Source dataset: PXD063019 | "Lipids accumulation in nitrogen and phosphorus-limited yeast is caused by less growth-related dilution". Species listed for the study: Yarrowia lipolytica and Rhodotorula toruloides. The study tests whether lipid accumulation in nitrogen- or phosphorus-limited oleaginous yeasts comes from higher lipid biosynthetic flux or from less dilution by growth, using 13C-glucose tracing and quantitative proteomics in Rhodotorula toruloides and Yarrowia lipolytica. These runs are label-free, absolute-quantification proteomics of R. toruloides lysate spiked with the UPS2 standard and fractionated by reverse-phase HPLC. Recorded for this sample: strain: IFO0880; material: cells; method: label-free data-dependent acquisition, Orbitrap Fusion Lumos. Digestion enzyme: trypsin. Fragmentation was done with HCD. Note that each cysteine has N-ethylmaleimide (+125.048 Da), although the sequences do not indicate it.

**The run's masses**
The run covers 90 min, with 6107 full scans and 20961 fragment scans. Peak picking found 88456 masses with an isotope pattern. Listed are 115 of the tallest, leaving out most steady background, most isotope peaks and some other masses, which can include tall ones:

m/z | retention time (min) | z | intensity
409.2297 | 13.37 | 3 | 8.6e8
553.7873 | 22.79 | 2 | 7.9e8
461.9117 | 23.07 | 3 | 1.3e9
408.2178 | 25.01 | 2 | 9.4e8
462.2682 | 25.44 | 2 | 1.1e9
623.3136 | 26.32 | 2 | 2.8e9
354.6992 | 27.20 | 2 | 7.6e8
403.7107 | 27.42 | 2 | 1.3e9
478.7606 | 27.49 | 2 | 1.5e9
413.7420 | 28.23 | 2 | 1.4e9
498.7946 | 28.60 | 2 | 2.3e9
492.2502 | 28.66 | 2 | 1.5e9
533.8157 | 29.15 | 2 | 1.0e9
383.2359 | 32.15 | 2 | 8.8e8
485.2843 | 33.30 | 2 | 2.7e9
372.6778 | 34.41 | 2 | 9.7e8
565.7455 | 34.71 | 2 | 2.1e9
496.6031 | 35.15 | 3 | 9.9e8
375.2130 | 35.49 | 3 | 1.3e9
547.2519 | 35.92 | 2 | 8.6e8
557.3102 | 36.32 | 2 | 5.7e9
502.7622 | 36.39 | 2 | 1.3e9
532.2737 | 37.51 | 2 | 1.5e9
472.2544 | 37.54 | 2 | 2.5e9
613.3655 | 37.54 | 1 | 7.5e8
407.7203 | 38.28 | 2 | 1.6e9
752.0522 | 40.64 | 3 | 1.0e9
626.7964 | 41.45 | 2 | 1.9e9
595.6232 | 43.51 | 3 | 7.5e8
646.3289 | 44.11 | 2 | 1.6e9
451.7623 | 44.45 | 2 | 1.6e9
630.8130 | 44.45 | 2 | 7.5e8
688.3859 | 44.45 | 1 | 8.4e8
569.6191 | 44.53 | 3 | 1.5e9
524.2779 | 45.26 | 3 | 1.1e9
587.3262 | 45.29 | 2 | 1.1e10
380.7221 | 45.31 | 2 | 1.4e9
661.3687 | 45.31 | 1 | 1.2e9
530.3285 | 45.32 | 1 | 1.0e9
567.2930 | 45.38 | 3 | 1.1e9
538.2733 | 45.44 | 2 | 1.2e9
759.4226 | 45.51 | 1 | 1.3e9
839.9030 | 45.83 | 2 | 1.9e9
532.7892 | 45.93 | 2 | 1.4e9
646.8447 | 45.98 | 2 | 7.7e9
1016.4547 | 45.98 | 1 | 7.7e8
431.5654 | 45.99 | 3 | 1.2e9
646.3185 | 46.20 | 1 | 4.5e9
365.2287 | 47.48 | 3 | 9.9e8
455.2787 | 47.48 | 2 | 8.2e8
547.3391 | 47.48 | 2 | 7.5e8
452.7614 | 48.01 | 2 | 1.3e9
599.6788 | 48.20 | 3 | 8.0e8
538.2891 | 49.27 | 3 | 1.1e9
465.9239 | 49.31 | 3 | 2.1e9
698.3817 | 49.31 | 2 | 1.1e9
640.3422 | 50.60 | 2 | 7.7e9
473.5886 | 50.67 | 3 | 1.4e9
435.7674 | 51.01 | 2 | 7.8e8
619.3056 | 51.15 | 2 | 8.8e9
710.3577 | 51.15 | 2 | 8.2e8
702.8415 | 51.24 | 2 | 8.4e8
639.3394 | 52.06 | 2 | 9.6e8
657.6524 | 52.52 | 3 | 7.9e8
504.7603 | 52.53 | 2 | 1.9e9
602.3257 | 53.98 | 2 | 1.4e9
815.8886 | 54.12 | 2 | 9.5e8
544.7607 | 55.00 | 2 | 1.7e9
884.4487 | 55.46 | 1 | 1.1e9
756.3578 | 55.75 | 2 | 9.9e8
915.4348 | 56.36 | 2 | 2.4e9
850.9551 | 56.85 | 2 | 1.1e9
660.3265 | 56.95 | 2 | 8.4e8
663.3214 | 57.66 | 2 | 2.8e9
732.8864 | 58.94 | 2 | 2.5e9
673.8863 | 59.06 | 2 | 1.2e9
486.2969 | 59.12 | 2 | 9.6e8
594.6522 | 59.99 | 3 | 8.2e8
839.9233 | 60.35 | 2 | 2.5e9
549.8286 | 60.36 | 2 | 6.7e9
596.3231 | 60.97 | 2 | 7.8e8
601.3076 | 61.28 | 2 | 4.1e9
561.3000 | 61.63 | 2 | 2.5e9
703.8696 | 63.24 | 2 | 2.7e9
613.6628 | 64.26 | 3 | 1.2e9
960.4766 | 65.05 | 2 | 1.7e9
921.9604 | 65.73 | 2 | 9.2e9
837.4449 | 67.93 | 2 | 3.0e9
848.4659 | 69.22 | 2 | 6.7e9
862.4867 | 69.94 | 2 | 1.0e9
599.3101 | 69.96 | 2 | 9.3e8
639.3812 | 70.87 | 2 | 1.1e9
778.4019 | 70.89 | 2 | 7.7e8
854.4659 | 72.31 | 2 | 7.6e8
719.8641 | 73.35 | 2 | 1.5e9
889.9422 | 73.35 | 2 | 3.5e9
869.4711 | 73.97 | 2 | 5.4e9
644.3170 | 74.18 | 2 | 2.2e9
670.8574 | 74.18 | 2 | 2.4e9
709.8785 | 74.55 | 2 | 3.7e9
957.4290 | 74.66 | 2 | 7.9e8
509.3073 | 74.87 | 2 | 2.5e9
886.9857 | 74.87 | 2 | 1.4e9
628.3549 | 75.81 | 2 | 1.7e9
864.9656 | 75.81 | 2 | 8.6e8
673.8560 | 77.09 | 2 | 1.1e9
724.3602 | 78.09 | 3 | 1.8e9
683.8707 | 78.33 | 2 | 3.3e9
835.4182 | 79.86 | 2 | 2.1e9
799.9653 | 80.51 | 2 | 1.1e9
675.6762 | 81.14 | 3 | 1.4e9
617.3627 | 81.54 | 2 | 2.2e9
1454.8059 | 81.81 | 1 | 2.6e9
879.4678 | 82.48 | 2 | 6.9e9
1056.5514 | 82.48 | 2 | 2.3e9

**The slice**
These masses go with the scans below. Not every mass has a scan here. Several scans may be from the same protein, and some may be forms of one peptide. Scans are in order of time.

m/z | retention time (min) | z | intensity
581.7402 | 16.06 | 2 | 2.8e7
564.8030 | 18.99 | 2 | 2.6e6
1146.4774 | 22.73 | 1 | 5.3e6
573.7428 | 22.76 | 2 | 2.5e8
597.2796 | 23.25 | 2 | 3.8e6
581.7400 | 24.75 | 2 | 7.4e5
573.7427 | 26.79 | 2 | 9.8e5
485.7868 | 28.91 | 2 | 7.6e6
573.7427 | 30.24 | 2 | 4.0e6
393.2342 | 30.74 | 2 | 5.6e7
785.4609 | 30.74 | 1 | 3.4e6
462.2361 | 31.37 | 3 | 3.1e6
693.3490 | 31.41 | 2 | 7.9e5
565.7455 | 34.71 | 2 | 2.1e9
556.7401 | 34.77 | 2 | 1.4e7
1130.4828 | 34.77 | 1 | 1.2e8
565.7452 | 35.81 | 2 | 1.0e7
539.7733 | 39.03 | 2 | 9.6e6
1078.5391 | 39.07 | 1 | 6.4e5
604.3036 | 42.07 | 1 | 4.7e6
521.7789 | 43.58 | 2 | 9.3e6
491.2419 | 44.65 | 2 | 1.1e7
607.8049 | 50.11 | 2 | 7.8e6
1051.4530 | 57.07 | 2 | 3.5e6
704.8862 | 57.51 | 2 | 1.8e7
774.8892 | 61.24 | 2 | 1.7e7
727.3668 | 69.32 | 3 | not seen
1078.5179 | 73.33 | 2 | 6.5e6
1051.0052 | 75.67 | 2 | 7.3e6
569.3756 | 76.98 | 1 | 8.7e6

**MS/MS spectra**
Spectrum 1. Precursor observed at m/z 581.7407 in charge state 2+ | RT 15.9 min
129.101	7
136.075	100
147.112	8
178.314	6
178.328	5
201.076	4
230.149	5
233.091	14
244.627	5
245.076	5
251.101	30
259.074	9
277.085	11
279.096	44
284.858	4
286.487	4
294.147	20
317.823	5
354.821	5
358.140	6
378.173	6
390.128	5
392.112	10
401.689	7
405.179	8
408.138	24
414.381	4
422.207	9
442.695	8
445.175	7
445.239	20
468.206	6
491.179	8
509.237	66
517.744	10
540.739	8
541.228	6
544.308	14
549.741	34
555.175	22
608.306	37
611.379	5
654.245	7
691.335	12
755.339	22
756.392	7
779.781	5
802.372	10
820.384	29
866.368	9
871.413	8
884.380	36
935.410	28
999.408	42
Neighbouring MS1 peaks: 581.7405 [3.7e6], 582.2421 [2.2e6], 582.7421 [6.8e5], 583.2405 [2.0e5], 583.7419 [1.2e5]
ID: YDEM(+15.99)VSQM(+15.99)K
Confidence: 99%
Also possible: none in contention
Assigned peaks:
mz,ion
129.101,y_1-H2O
136.075,imm Y
147.112,y_1
230.149,y_2-CH4SO
245.076,int. DE
251.101,a_2
259.074,int. EM(+15.99)-H2O
277.085,int. EM(+15.99)
279.096,b_2
294.147,y_2
378.173,y_6²⁺
390.128,b_3-H2O
392.112,int. DEM(+15.99)
405.179,y_3-NH3
408.138,b_3
422.207,y_3
442.695,y_7²⁺
445.239,y_4-CH4SO
491.179,b_4-CH4SO
509.237,y_4
544.308,y_5-CH4SO
549.741,precursor-CH4SO²⁺
555.175,b_4
608.306,y_5
654.245,b_5
755.339,y_6
820.384,y_7-CH4SO
866.368,y_7-H2O
884.380,y_7
935.410,y_8-CH4SO
999.408,y_8

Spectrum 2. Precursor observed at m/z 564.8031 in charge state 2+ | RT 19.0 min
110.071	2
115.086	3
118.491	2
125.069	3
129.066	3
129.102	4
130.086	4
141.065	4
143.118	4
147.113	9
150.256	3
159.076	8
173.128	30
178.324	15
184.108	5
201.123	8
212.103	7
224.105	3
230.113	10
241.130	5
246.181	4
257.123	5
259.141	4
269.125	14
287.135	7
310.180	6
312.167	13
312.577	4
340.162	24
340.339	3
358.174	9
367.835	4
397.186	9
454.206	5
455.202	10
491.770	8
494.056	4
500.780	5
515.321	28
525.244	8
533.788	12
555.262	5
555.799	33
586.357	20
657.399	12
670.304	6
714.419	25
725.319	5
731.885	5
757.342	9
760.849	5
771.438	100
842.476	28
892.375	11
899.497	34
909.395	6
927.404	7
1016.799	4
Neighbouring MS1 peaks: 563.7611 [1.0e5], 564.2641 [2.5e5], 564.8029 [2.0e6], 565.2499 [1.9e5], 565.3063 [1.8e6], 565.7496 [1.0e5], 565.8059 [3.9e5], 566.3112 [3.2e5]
ID: AGTGAGGAAPATVK
Confidence: 99%
Also possible: none in contention
Assigned peaks:
mz,ion
129.066,b_2
129.102,y_1-H2O
130.086,y_1-NH3
141.065,int. GT-H2O
147.113,y_1
159.076,int. GT
173.128,int. TV-CO
201.123,int. TV
212.103,b_3-H2O
230.113,b_3
246.181,y_2
257.123,int. AGGA
259.141,a_4
269.125,b_4-H2O
287.135,b_4
340.162,b_5-H2O
358.174,b_5
397.186,b_6-H2O
454.206,b_7-H2O
491.770,y_12-H2O²⁺
500.780,y_12²⁺
515.321,y_5
525.244,b_8-H2O
555.799,precursor-H2O²⁺
586.357,y_6
657.399,y_7
714.419,y_8
771.438,y_9
842.476,y_10
899.497,y_11

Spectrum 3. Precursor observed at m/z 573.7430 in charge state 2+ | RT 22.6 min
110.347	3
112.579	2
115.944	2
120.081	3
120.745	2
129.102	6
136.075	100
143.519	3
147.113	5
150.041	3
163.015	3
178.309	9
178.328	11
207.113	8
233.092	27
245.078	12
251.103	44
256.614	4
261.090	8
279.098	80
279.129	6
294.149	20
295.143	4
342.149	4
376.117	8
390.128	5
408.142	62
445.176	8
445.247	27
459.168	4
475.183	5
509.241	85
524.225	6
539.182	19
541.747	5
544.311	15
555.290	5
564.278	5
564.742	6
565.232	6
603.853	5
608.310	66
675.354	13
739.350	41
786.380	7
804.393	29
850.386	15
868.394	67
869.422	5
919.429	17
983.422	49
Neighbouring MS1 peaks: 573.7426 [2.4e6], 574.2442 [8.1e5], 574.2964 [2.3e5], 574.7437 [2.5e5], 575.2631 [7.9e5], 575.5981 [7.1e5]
Relative to scan 1, this peptide measures about 16.00 Da lighter. The peaks in common include that scan's b_2, b_3, y_1, y_2, y_4 and y_5. Shifted by that mass: that scan's b_4 to 539.182, y_6 to 739.350, y_7 to 868.394, y_8 to 983.422.
ID: YDEMVSQM(+15.99)K
Confidence: 99%
Also possible: none in contention
Assigned peaks:
mz,ion
129.102,y_1-H2O
136.075,imm Y
147.113,y_1
245.078,int. DE
251.103,a_2
261.090,b_2-H2O
279.098,b_2
294.149,y_2
376.117,int. DEM
390.128,b_3-H2O
408.142,b_3
509.241,y_4
539.182,b_4
541.747,precursor-CH4SO²⁺
544.311,y_5-CH4SO
564.742,precursor-H2O²⁺
565.232,precursor-NH3²⁺
608.310,y_5
675.354,y_6-CH4SO
739.350,y_6
804.393,y_7-CH4SO
850.386,y_7-H2O
868.394,y_7
983.422,y_8

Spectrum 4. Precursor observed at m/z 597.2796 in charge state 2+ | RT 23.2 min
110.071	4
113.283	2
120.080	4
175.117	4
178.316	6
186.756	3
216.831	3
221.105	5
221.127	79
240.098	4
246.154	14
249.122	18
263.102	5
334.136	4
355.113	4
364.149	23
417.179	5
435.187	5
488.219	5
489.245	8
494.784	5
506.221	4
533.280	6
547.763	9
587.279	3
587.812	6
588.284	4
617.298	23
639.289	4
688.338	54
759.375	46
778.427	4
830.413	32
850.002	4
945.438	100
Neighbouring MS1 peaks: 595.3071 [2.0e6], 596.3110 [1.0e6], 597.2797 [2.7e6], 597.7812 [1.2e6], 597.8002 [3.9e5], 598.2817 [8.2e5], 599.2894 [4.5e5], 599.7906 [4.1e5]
ID: TFDAAAQQDAR
Confidence: 99%
Also possible: none in contention
Assigned peaks:
mz,ion
120.080,imm F
175.117,y_1
221.127,a_2
246.154,y_2
249.122,b_2
263.102,int. FD
364.149,b_3
417.179,b_4-H2O
435.187,b_4
488.219,b_5-H2O
489.245,y_4
506.221,b_5
588.284,precursor-H2O²⁺
617.298,y_5
688.338,y_6
759.375,y_7
830.413,y_8
945.438,y_9

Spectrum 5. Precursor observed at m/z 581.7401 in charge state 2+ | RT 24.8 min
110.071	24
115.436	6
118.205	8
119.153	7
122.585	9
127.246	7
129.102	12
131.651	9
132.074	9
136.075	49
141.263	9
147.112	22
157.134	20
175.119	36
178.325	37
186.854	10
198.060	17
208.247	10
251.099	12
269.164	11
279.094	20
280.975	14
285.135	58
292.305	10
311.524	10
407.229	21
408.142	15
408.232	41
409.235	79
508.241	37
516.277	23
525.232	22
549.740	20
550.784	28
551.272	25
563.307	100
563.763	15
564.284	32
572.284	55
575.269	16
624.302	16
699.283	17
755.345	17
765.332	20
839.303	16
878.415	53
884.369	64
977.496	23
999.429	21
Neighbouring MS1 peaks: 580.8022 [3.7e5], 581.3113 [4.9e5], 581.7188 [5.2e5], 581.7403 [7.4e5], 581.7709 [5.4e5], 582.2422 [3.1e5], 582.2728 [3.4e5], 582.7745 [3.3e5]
Same precursor as scan 1, but 9 min later. Recurring here: scan 1's b_2, b_3, y_1, y_6, y_7 and y_8.
ID: YDEM(+15.99)VSQM(+15.99)K
Confidence: 98%
Also possible: none in contention
Assigned peaks:
mz,ion
129.102,y_1-H2O
136.075,imm Y
147.112,y_1
251.099,a_2
279.094,b_2
408.142,b_3
549.740,precursor-CH4SO²⁺
755.345,y_6
884.369,y_7
999.429,y_8

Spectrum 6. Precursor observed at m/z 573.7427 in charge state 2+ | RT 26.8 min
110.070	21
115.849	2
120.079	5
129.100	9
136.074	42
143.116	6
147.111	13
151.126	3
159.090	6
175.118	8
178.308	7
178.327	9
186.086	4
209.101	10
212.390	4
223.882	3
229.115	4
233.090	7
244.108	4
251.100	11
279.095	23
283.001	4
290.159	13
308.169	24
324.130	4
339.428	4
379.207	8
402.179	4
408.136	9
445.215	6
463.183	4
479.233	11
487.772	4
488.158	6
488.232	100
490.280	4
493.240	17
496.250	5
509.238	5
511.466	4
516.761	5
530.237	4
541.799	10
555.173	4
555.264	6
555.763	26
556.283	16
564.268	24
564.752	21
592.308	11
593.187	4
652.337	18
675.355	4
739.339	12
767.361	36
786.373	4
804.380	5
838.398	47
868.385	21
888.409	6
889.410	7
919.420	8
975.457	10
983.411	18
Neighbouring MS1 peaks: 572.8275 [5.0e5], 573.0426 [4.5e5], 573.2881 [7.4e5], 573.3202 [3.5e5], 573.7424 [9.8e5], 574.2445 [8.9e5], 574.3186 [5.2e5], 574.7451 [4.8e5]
Same precursor as scan 3, but 4 min later. A modification may sit on another residue here, which would move the fragments between the two sites. Recurring here: that scan's b_2, b_3, y_1, y_6, y_7 and y_8.
ID: YDEM(+15.99)VSQMK
Confidence: 99%
Also possible: none in contention
Assigned peaks:
mz,ion
129.100,y_1-H2O
136.074,imm Y
147.111,y_1
251.100,a_2
279.095,b_2
408.136,b_3
463.183,int. EM(+15.99)VS
493.240,y_4
555.173,b_4
592.308,y_5
739.339,y_6
804.380,y_7-CH4SO
868.385,y_7
983.411,y_8
Looks chimeric with: GIHADGVASYR/2 at m/z 573.29, with y_1 175.118, b_3 308.169, b_4 379.207, y_4 496.250, y_6 652.337, y_7 767.361, y_8 838.398, y_9 975.457

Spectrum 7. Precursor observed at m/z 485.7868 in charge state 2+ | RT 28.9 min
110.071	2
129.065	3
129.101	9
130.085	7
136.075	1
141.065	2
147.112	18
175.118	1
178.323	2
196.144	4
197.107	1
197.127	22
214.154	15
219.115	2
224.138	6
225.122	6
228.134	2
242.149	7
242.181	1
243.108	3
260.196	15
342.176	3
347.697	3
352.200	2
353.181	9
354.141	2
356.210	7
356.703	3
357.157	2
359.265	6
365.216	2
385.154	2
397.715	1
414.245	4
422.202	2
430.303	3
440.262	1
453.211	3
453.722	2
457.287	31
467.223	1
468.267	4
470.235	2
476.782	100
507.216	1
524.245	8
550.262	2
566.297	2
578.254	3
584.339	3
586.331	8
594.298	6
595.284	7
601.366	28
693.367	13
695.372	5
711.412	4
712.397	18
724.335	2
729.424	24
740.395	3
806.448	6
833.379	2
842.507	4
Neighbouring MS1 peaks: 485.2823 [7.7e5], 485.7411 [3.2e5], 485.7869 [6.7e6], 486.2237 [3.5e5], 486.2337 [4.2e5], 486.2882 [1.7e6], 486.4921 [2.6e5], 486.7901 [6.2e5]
ID: QLQNGAVLK
Confidence: 99%
Also possible: none in contention
Assigned peaks:
mz,ion
129.065,int. GA
129.101,y_1-H2O
130.085,y_1-NH3
147.112,y_1
214.154,a_2
224.138,b_2-H2O
225.122,b_2-NH3
228.134,int. GAV
242.149,b_2
243.108,int. QN
260.196,y_2
342.176,int. NGAV
352.200,b_3-H2O
353.181,b_3-NH3
356.703,y_7-NH3²⁺
359.265,y_3
365.216,y_7²⁺
430.303,y_4
467.223,b_4-NH3
476.782,precursor-H2O²⁺
524.245,b_5-NH3
584.339,y_6-NH3
594.298,b_6-H2O
595.284,b_6-NH3
601.366,y_6
693.367,b_7-H2O
712.397,y_7-NH3
729.424,y_7
806.448,b_8-H2O
842.507,y_8

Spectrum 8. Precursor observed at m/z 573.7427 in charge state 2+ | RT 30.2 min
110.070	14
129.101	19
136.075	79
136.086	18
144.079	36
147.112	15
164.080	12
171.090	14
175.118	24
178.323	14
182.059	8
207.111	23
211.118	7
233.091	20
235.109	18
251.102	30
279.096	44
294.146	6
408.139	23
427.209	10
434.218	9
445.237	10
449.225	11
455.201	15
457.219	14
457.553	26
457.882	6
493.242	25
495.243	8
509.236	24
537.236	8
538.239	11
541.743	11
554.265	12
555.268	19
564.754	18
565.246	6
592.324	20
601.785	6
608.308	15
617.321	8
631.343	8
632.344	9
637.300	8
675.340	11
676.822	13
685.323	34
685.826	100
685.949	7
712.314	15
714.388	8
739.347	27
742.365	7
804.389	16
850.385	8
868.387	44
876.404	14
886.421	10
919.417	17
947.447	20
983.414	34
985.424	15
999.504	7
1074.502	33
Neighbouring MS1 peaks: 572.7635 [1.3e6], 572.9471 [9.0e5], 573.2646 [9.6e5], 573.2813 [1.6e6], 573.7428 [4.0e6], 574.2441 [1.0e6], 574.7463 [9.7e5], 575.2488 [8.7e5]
Same precursor as scan 6, but 3 min later. A modification may sit on another residue here, which would move the fragments between the two sites. The peaks in common include that scan's b_2, b_3, y_1, y_6, y_7 and y_8.
ID: YDEMVSQM(+15.99)K
Confidence: 99%
Also possible: none in contention
Assigned peaks:
mz,ion
129.101,y_1-H2O
136.075,imm Y
147.112,y_1
251.102,a_2
279.096,b_2
294.146,y_2
408.139,b_3
445.237,y_4-CH4SO
509.236,y_4
541.743,precursor-CH4SO²⁺
608.308,y_5
739.347,y_6
804.389,y_7-CH4SO
850.385,y_7-H2O
868.387,y_7
919.417,y_8-CH4SO
983.414,y_8

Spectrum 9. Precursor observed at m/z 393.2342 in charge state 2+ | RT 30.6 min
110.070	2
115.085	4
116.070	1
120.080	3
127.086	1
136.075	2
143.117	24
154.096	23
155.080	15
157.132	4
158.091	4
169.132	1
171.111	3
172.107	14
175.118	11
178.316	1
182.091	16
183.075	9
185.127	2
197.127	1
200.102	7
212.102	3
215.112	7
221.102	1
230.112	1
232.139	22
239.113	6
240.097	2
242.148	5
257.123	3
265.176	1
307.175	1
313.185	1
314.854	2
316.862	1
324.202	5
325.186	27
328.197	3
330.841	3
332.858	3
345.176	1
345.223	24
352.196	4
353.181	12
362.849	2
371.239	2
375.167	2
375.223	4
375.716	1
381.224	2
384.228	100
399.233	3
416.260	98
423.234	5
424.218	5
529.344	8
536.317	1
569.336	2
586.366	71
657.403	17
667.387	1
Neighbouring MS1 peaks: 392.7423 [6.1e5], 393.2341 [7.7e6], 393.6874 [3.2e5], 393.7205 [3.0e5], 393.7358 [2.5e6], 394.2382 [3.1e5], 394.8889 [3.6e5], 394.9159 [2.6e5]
ID: QAGIAIGR
Confidence: 99%
Also possible: none in contention
Assigned peaks:
mz,ion
143.117,int. GI-CO
157.132,int. IA-CO
158.091,y_1-NH3
171.111,int. GI
172.107,a_2
175.118,y_1
182.091,b_2-H2O
183.075,b_2-NH3
185.127,int. IA
200.102,b_2
215.112,y_2-NH3
232.139,y_2
239.113,b_3-H2O
240.097,b_3-NH3
242.148,int. AGI
257.123,b_3
265.176,y_5²⁺
313.185,int. AGIA
328.197,y_3-NH3
345.223,y_3
352.196,b_4-H2O
353.181,b_4-NH3
384.228,precursor-H2O²⁺
399.233,y_4-NH3
416.260,y_4
423.234,b_5-H2O
424.218,b_5-NH3
529.344,y_5
536.317,b_6-H2O
569.336,y_6-NH3
586.366,y_6
657.403,y_7

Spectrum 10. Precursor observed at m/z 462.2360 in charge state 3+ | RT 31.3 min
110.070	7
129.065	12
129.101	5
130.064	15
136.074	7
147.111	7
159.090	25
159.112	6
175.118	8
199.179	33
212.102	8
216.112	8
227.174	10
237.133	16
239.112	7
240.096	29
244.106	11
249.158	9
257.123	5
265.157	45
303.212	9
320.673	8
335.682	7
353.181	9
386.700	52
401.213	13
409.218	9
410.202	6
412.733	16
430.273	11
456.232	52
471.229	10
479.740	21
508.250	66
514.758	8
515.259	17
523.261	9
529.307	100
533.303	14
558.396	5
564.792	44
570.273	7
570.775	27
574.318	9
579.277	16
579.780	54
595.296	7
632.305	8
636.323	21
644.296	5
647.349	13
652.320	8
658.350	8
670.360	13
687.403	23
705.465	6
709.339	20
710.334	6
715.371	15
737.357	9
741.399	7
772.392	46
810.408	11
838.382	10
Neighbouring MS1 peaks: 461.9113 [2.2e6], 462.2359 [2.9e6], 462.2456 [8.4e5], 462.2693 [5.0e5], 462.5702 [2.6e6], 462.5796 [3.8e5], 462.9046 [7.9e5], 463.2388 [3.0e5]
ID: QQLGWGGEPERK
Confidence: 99%
Also possible: none in contention
Assigned peaks:
mz,ion
129.101,y_1-H2O
147.111,y_1
159.090,imm W
216.112,int. GW-CO
239.112,b_2-H2O
240.096,b_2-NH3
244.106,int. GW
257.123,b_2
265.157,y_4²⁺
303.212,y_2
320.673,y_5-H2O²⁺
353.181,b_3-NH3
386.700,y_7²⁺
409.218,b_4-H2O
410.202,b_4-NH3
456.232,precursor-H2O³⁺
471.229,y_8-NH3²⁺
479.740,y_8²⁺
508.250,y_9²⁺
529.307,y_4
564.792,y_10²⁺
595.296,b_5-H2O
652.320,b_6-H2O
658.350,y_5
709.339,b_7-H2O
715.371,y_6
772.392,y_7
838.382,b_8-H2O

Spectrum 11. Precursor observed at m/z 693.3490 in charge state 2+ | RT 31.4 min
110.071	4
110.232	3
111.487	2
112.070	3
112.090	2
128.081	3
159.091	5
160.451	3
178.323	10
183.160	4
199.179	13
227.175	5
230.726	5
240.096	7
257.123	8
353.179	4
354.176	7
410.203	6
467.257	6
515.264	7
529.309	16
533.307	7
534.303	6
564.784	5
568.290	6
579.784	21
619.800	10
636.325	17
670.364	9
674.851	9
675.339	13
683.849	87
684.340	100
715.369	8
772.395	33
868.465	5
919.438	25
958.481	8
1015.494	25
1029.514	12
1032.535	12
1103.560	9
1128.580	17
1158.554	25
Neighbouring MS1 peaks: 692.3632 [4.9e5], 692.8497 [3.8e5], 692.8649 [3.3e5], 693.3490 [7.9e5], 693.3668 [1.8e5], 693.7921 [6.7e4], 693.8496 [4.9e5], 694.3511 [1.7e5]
ID: QQLGWGGEPERK picked at isotope +1
Confidence: 99%
Also possible: none in contention
Assigned peaks:
mz,ion
159.091,imm W
240.096,b_2-NH3
257.123,b_2
353.179,b_3-NH3
410.203,b_4-NH3
529.309,y_4
619.800,b_11²⁺
683.849,precursor-H2O²⁺
684.340,precursor-NH3²⁺
715.369,y_6
772.395,y_7
958.481,y_8
1015.494,y_9
1128.580,y_10

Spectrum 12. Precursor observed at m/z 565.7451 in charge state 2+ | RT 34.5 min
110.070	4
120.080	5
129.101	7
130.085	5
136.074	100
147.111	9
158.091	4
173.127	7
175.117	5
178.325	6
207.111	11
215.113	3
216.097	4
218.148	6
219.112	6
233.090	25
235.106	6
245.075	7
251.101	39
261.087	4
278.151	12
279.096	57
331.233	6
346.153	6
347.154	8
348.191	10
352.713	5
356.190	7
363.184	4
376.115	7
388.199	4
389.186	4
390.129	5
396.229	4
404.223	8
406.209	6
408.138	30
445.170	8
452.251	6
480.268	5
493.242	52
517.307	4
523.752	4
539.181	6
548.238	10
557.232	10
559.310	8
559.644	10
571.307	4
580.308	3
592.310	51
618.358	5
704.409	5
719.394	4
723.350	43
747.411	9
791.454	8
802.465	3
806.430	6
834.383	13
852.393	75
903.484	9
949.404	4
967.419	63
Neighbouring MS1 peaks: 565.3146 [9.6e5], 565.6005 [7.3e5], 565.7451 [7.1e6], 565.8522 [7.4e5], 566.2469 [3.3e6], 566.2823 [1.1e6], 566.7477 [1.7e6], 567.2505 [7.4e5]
Against scan 6, this peptide measures about 16.00 Da lighter. Recurring here: that scan's b_2, b_3, y_1, y_4 and y_5. Shifted by that mass: that scan's b_4 to 539.181, y_6 to 723.350, y_7 to 852.393, y_8 to 967.419.
ID: YDEMVSQMK
Confidence: 99%
Also possible: none in contention
Assigned peaks:
mz,ion
129.101,y_1-H2O
130.085,y_1-NH3
136.074,imm Y
147.111,y_1
216.097,int. SQ
245.075,int. DE
251.101,a_2
261.087,b_2-H2O
278.151,y_2
279.096,b_2
376.115,int. DEM
388.199,y_3-H2O
389.186,y_3-NH3
390.129,b_3-H2O
406.209,y_3
408.138,b_3
493.242,y_4
539.181,b_4
557.232,precursor-NH3²⁺
592.310,y_5
723.350,y_6
834.383,y_7-H2O
852.393,y_7
949.404,y_8-H2O
967.419,y_8

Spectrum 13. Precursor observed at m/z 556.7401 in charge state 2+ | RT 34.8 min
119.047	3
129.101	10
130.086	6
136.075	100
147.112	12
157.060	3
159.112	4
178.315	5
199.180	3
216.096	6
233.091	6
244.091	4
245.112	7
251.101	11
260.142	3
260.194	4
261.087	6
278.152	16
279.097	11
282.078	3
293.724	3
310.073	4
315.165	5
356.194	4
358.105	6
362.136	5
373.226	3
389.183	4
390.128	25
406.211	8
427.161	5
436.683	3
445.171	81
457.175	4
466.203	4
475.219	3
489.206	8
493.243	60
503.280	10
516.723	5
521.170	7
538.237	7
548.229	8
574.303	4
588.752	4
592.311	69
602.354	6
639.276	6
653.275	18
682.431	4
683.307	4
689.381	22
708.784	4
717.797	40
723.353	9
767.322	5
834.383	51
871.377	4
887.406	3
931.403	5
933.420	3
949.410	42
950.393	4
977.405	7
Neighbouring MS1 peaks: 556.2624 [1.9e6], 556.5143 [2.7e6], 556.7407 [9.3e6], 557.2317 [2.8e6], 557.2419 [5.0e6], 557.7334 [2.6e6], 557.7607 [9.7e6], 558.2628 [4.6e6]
Against scan 12, this peptide measures about 18.01 Da lighter. The peaks in common include that scan's b_2, y_1, y_2, y_3, y_4, y_5 and y_6. Moved by the same mass: that scan's b_3 to 390.128, b_4 to 521.170, y_7 to 834.383, y_8 to 949.410.
ID: YDE(-18.01)MVSQMK
Confidence: 85%
Also possible: none in contention
Assigned peaks:
mz,ion
129.101,y_1-H2O
130.086,y_1-NH3
136.075,imm Y
147.112,y_1
216.096,int. SQ
251.101,a_2
260.142,y_2-H2O
261.087,b_2-H2O
278.152,y_2
279.097,b_2
315.165,int. VSQ
358.105,int. DE(-18.01)M
362.136,a_3
389.183,y_3-NH3
390.128,b_3
406.211,y_3
457.175,int. DE(-18.01)MV
466.203,y_8-H2O²⁺
493.243,y_4
521.170,b_4
548.229,precursor-NH3²⁺
574.303,y_5-H2O
592.311,y_5
723.353,y_6
834.383,y_7
931.403,y_8-H2O
949.410,y_8

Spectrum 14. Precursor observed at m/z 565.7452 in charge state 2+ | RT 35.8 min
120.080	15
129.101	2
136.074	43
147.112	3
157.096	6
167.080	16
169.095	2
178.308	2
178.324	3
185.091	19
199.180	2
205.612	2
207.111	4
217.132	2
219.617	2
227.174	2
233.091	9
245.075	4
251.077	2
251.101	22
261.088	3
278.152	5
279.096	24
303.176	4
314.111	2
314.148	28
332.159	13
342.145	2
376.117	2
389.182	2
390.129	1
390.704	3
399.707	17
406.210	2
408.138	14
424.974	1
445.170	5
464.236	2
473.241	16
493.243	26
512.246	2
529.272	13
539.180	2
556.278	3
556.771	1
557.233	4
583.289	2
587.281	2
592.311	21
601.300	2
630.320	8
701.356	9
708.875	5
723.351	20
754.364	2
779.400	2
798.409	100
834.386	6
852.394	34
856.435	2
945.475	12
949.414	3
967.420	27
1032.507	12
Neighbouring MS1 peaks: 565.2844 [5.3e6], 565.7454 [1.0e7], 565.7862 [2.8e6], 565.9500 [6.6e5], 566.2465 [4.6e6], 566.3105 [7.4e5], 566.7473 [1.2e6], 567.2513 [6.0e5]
Same precursor as scan 12. The peaks in common include that scan's y_1, y_2, y_3, y_4, y_5, y_6, y_7 and y_8.
ID: YDEMVSQMK
Confidence: 99%
Also possible: none in contention
Assigned peaks:
mz,ion
129.101,y_1-H2O
136.074,imm Y
147.112,y_1
245.075,int. DE
251.101,a_2
261.088,b_2-H2O
278.152,y_2
279.096,b_2
376.117,int. DEM
389.182,y_3-NH3
390.129,b_3-H2O
406.210,y_3
408.138,b_3
493.243,y_4
539.180,b_4
557.233,precursor-NH3²⁺
592.311,y_5
723.351,y_6
834.386,y_7-H2O
852.394,y_7
949.414,y_8-H2O
967.420,y_8

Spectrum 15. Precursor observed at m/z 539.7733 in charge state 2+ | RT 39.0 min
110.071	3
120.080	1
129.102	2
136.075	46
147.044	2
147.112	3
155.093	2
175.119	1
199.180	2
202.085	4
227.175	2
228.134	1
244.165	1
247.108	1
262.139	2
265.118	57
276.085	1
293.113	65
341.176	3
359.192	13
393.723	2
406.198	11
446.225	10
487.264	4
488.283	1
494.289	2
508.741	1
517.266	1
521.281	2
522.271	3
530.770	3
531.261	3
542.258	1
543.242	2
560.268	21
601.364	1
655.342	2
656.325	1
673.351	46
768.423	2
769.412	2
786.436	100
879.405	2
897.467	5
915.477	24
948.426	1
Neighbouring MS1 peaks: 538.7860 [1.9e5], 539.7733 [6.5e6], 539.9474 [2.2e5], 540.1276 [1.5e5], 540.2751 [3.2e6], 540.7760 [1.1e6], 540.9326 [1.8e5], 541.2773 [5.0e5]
ID: YEILNSPDK
Confidence: 99%
Also possible: none in contention
Assigned peaks:
mz,ion
129.102,y_1-H2O
136.075,imm Y
147.112,y_1
199.180,int. IL-CO
227.175,int. IL
228.134,int. LN
262.139,y_2
265.118,a_2
293.113,b_2
359.192,y_3
393.723,y_7²⁺
406.198,b_3
446.225,y_4
530.770,precursor-H2O²⁺
531.261,precursor-NH3²⁺
542.258,y_5-H2O
543.242,y_5-NH3
560.268,y_5
655.342,y_6-H2O
656.325,y_6-NH3
673.351,y_6
768.423,y_7-H2O
769.412,y_7-NH3
786.436,y_7
897.467,y_8-H2O
915.477,y_8

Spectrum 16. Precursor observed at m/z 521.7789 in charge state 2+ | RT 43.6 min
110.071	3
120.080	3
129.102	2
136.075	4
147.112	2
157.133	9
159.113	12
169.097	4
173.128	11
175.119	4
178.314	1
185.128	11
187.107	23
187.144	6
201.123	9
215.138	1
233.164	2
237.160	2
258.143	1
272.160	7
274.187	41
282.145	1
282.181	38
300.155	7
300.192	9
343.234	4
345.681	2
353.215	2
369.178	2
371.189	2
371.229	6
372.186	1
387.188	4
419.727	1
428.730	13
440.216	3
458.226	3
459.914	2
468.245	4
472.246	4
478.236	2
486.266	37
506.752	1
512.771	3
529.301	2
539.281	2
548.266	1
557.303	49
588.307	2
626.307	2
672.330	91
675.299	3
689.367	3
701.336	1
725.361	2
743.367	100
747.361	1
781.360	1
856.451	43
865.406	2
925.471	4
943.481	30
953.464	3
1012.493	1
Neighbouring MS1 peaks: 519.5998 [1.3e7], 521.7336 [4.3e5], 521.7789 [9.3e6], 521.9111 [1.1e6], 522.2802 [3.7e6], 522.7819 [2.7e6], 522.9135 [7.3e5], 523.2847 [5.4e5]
ID: VSLADAPDVR
Confidence: 99%
Also possible: none in contention
Assigned peaks:
mz,ion
157.133,int. LA-CO
159.113,a_2
169.097,b_2-H2O
173.128,int. SL-CO
175.119,y_1
185.128,int. LA
187.107,b_2
201.123,int. SL
272.160,int. SLA
274.187,y_2
282.181,b_3-H2O
300.155,int. LAD
300.192,b_3
343.234,a_4
353.215,b_4-H2O
371.189,int. LADA
371.229,b_4
372.186,y_7²⁺
387.188,int. SLAD
419.727,y_8-H2O²⁺
428.730,y_8²⁺
468.245,b_5-H2O
472.246,y_9²⁺
486.266,y_4
512.771,precursor-H2O²⁺
539.281,b_6-H2O
672.330,y_6
725.361,y_7-H2O
743.367,y_7
856.451,y_8
925.471,y_9-H2O
943.481,y_9

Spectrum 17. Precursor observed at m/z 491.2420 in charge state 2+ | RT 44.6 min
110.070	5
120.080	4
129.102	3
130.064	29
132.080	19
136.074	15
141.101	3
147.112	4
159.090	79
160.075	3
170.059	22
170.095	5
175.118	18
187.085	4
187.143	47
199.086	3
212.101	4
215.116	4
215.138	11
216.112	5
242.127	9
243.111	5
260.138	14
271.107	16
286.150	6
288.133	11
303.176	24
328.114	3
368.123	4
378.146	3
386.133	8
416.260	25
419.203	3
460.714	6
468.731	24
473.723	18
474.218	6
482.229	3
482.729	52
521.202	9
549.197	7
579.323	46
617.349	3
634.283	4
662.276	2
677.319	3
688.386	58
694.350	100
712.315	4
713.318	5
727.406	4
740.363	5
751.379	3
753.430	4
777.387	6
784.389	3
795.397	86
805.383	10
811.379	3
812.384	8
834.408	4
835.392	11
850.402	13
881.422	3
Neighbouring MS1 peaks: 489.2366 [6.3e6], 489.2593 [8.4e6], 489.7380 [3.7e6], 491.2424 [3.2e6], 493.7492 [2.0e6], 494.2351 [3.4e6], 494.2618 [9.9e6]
ID: WTDYLQR
Confidence: 99%
Also possible: none in contention
Assigned peaks:
mz,ion
136.074,imm Y
159.090,imm W
175.118,y_1
260.138,a_2
286.150,y_2-NH3
288.133,b_2
303.176,y_2
416.260,y_3
482.729,precursor-NH3²⁺
579.323,y_4
677.319,y_5-NH3
694.350,y_5
777.387,y_6-H2O
795.397,y_6

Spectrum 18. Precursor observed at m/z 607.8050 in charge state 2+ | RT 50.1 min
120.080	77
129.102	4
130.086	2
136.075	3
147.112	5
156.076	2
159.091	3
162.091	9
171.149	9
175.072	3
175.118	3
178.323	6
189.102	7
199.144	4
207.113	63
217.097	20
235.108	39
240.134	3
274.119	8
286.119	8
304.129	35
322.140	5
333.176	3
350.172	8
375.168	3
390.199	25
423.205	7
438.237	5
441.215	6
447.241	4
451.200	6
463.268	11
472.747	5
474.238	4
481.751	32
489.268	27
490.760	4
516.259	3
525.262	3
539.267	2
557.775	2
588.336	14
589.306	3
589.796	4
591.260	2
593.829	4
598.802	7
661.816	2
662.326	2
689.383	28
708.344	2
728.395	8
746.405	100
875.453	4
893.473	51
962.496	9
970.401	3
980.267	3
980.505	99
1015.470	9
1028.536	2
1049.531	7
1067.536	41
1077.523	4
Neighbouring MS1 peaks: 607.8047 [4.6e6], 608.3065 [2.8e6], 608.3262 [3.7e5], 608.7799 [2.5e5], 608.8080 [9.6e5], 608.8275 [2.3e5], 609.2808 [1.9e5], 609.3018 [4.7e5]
ID: FSSFGTVVGGEK
Confidence: 99%
Also possible: none in contention
Assigned peaks:
mz,ion
120.080,imm F
129.102,y_1-H2O
130.086,y_1-NH3
147.112,y_1
171.149,int. VV-CO
175.072,int. SS
199.144,int. VV
207.113,a_2
217.097,b_2-H2O
235.108,b_2
304.129,b_3-H2O
322.140,b_3
333.176,y_3
390.199,y_4
438.237,y_9-H2O²⁺
447.241,y_9²⁺
451.200,b_4-H2O
481.751,y_10-H2O²⁺
489.268,y_5
490.760,y_10²⁺
525.262,y_11-H2O²⁺
588.336,y_6
598.802,precursor-H2O²⁺
689.383,y_7
728.395,y_8-H2O
746.405,y_8
893.473,y_9
962.496,y_10-H2O
980.505,y_10
1049.531,y_11-H2O
1067.536,y_11

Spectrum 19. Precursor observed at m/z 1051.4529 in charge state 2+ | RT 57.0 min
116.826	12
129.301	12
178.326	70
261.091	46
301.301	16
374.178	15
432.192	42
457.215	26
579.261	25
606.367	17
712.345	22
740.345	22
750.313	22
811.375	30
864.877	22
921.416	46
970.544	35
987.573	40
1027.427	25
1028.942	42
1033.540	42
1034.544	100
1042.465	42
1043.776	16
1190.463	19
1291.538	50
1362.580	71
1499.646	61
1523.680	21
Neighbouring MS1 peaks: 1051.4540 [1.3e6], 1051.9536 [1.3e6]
ID: none found

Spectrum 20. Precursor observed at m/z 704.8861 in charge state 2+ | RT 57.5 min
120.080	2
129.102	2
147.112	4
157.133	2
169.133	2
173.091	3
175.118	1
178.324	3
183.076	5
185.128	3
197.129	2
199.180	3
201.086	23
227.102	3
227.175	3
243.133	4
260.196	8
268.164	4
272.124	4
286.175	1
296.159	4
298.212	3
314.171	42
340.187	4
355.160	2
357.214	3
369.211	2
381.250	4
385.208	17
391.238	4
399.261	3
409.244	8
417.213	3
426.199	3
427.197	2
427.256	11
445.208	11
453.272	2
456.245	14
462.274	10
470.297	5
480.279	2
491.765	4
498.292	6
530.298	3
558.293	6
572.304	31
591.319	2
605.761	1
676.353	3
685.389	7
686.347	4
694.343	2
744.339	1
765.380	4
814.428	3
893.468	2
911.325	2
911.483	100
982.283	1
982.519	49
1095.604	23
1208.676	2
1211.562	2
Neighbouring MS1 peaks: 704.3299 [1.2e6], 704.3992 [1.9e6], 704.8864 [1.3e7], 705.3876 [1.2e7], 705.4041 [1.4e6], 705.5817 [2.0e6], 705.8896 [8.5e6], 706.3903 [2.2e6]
ID: EAIIAPEIPQEAK
Confidence: 99%
Also possible: none in contention
Assigned peaks:
mz,ion
129.102,y_1-H2O
147.112,y_1
157.133,int. AI-CO
173.091,a_2
183.076,b_2-H2O
185.128,int. AI
199.180,int. II-CO
201.086,b_2
227.102,int. PE
227.175,int. II
243.133,int. EI
286.175,a_3
296.159,b_3-H2O
298.212,int. AII
314.171,b_3
340.187,int. PEI
355.160,int. PQE
399.261,a_4
409.244,b_4-H2O
426.199,int. PQEA
427.256,b_4
456.245,y_8²⁺
470.297,a_5
480.279,b_5-H2O
491.765,y_9²⁺
498.292,b_5
572.304,y_5
685.389,y_6
694.343,int. PEIPQE
814.428,y_7
893.468,y_8-H2O
911.483,y_8
982.519,y_9
1095.604,y_10
1208.676,y_11

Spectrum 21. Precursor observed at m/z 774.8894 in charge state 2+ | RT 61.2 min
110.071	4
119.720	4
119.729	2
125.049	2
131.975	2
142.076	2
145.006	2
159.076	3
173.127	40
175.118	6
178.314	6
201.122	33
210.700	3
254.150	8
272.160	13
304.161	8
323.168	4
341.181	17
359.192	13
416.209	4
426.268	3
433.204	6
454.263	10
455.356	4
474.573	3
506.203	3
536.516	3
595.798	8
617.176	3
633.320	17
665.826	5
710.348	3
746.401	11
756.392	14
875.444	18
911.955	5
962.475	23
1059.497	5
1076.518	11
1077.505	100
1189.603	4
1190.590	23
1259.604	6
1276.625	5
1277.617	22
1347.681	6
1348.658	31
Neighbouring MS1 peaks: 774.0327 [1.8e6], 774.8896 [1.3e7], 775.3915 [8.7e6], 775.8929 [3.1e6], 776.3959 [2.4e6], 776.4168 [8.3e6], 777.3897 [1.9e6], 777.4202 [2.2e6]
ID: SIASLN(+0.98)SELSIEER
Confidence: 99%
Also possible: none in contention
Assigned peaks:
mz,ion
159.076,int. AS
173.127,a_2
175.118,y_1
201.122,b_2
254.150,b_3-H2O
272.160,b_3
304.161,y_2
341.181,b_4-H2O
359.192,b_4
433.204,y_3
454.263,b_5-H2O
595.798,y_10²⁺
633.320,y_5
665.826,y_12-H2O²⁺
746.401,y_6
875.444,y_7
962.475,y_8
1059.497,y_9-H2O
1077.505,y_9
1190.590,y_10
1259.604,y_11-H2O
1277.617,y_11
1348.658,y_12

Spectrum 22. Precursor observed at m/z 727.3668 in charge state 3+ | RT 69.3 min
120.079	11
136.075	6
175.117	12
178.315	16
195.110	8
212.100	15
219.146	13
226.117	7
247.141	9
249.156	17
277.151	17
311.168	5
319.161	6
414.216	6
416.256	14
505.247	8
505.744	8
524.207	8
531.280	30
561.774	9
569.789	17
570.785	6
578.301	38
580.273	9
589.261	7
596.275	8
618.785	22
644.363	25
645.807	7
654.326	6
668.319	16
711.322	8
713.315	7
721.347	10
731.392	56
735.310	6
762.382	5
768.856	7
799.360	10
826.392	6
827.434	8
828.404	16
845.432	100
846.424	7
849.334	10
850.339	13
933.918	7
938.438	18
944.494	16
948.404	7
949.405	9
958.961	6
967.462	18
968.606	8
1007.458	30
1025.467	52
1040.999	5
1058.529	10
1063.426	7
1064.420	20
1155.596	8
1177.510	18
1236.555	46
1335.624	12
ID: VFCVHGGLSPNVNSLDQIR
Confidence: 99%
Also possible: none in contention
Assigned peaks:
mz,ion
120.079,imm F
175.117,y_1
212.100,int. PN
219.146,a_2
247.141,b_2
311.168,int. PNV
414.216,y_7-H2O²⁺
416.256,y_3
531.280,y_4
569.789,y_10-NH3²⁺
578.301,y_10²⁺
618.785,b_11²⁺
644.363,y_5
668.319,b_12²⁺
711.322,b_5
721.347,precursor-H2O³⁺
731.392,y_6
768.856,b_14²⁺
827.434,y_7-H2O
828.404,y_7-NH3
845.432,y_7
938.438,b_8
944.494,y_8
958.961,y_17-NH3²⁺
967.462,y_17²⁺
1007.458,b_9-H2O
1025.467,b_9
1040.999,y_18²⁺
1155.596,y_10
1236.555,b_11
1335.624,b_12

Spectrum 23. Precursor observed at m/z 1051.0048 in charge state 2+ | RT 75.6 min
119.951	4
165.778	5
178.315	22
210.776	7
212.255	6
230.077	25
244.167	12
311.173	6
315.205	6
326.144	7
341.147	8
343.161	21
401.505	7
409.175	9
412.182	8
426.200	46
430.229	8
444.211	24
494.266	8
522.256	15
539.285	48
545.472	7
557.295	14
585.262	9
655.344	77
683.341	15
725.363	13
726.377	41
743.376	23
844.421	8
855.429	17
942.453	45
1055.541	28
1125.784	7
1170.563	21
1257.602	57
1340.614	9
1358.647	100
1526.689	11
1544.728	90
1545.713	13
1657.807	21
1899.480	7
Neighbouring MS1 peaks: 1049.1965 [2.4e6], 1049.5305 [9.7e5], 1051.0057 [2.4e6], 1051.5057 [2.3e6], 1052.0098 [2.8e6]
ID: DNLTLWTSDLSEAPQDAPK
Confidence: 99%
Also possible: none in contention
Assigned peaks:
mz,ion
230.077,b_2
244.167,y_2
315.205,y_3
341.147,int. PQD
343.161,b_3
412.182,int. APQD
426.200,b_4-H2O
430.229,y_4
444.211,b_4
539.285,b_5-H2O
557.295,b_5
655.344,y_6
725.363,b_6-H2O
726.377,y_7
743.376,b_6
844.421,b_7
855.429,y_8
942.453,y_9
1055.541,y_10
1170.563,y_11
1257.602,y_12
1358.647,y_13
1526.689,b_14-NH3
1544.728,y_14
1657.807,y_15

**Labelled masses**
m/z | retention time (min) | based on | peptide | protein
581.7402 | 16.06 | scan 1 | YDEM(+15.99)VSQM(+15.99)K | RHTO0S02e05248g1_1 (A0A061APK9)
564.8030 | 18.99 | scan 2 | AGTGAGGAAPATVK | Uncharacterized protein (A0A2T0AAA3)
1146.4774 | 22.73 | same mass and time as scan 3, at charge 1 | YDEMVSQM(+15.99)K | RHTO0S02e05248g1_1 (A0A061APK9)
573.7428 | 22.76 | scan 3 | YDEMVSQM(+15.99)K | RHTO0S02e05248g1_1 (A0A061APK9)
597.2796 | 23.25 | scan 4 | TFDAAAQQDAR | Serine/threonine-protein phosphatase (A0A511KFF0)
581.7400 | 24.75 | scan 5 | YDEM(+15.99)VSQM(+15.99)K | RHTO0S02e05248g1_1 (A0A061APK9)
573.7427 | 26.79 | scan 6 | YDEM(+15.99)VSQMK | RHTO0S02e05248g1_1 (A0A061APK9)
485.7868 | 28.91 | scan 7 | QLQNGAVLK | Uncharacterized protein (A0A2T0AAA3)
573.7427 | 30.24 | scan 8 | YDEMVSQM(+15.99)K | RHTO0S02e05248g1_1 (A0A061APK9)
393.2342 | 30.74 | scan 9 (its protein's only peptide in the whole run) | QAGIAIGR | BY PROTMAP: gi|472583619|gb|EMS21252.1| pre-mRNA-splicing factor ini1 [Rhodosporidium toruloides NP11] gi|647396979|emb|CDR39746.1| RHTO0S04e08570g1_1 [Rhodosporidium toruloides] (A0A0K3C6J3) (rests on one peptide)
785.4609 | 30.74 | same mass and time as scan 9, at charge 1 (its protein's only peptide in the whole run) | QAGIAIGR | BY PROTMAP: gi|472583619|gb|EMS21252.1| pre-mRNA-splicing factor ini1 [Rhodosporidium toruloides NP11] gi|647396979|emb|CDR39746.1| RHTO0S04e08570g1_1 [Rhodosporidium toruloides] (A0A0K3C6J3) (rests on one peptide)
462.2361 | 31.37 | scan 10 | QQLGWGGEPERK | BY PROTMAP: gi|342319034|gb|EGU10986.1| Vacuolar protein sorting-associated protein 45 [Rhodotorula glutinis ATCC 204091] (A0A0K3CPN8)
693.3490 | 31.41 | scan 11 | QQLGWGGEPERK picked at isotope +1 | BY PROTMAP: gi|342319034|gb|EGU10986.1| Vacuolar protein sorting-associated protein 45 [Rhodotorula glutinis ATCC 204091] (A0A0K3CPN8)
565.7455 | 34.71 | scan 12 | YDEMVSQMK | RHTO0S02e05248g1_1 (A0A061APK9)
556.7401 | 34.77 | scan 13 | YDE(-18.01)MVSQMK | RHTO0S02e05248g1_1 (A0A061APK9)
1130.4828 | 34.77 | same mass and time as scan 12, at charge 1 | YDEMVSQMK | RHTO0S02e05248g1_1 (A0A061APK9)
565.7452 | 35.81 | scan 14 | YDEMVSQMK | RHTO0S02e05248g1_1 (A0A061APK9)
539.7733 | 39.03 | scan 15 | YEILNSPDK | RHTO0S02e05248g1_1 (A0A061APK9)
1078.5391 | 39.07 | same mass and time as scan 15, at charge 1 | YEILNSPDK | RHTO0S02e05248g1_1 (A0A061APK9)
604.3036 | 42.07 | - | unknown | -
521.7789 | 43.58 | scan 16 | VSLADAPDVR | BY PROTMAP: gi|342319034|gb|EGU10986.1| Vacuolar protein sorting-associated protein 45 [Rhodotorula glutinis ATCC 204091] (A0A0K3CPN8)
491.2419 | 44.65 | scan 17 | WTDYLQR | Uncharacterized protein (A0A2T0AAA3)
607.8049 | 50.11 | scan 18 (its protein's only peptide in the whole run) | FSSFGTVVGGEK | Nucleolar protein 8 (A0A511KJ89) (rests on one peptide)
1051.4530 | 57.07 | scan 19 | unknown | -
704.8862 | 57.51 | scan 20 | EAIIAPEIPQEAK | BY PROTMAP: gi|342319034|gb|EGU10986.1| Vacuolar protein sorting-associated protein 45 [Rhodotorula glutinis ATCC 204091] (A0A0K3CPN8)
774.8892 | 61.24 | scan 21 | SIASLN(+0.98)SELSIEER | RHTO0S02e05248g1_1 (A0A061APK9)
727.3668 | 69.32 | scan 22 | VFCVHGGLSPNVNSLDQIR | Serine/threonine-protein phosphatase (A0A511KFF0)
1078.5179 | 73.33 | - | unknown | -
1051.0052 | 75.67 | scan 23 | DNLTLWTSDLSEAPQDAPK | RHTO0S02e05248g1_1 (A0A061APK9)
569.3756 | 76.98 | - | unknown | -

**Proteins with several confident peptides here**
- Scans 1, 3, 5, 6, 8, 12, 13, 14, 15, 21 and 23: 4 peptides of RHTO0S02e05248g1_1 (RHTO0S_02e05248g, A0A061APK9). These scans cover residues 23-45, 185-193 and 229-247 of its 263 residues.
- Scans 2, 7 and 17: 3 peptides of Uncharacterized protein (AAT19DRAFT_13918, A0A2T0AAA3). These scans cover residues 499-521 and 565-571 of its 741 residues.
- Scans 4 and 22: 2 peptides of Serine/threonine-protein phosphatase (Rt10032_c07g3099, A0A511KFF0). These scans cover residues 158-176 and 283-293 of its 306 residues.
- Scans 10, 11, 16 and 20: 3 peptides of BY PROTMAP: gi|342319034|gb|EGU10986.1| Vacuolar protein sorting-associated protein 45 [Rhodotorula glutinis ATCC 204091] (FGENESH: predicted gene_14.73, A0A0K3CPN8). These scans cover residues 83-94, 523-532 and 649-661 of its 936 residues.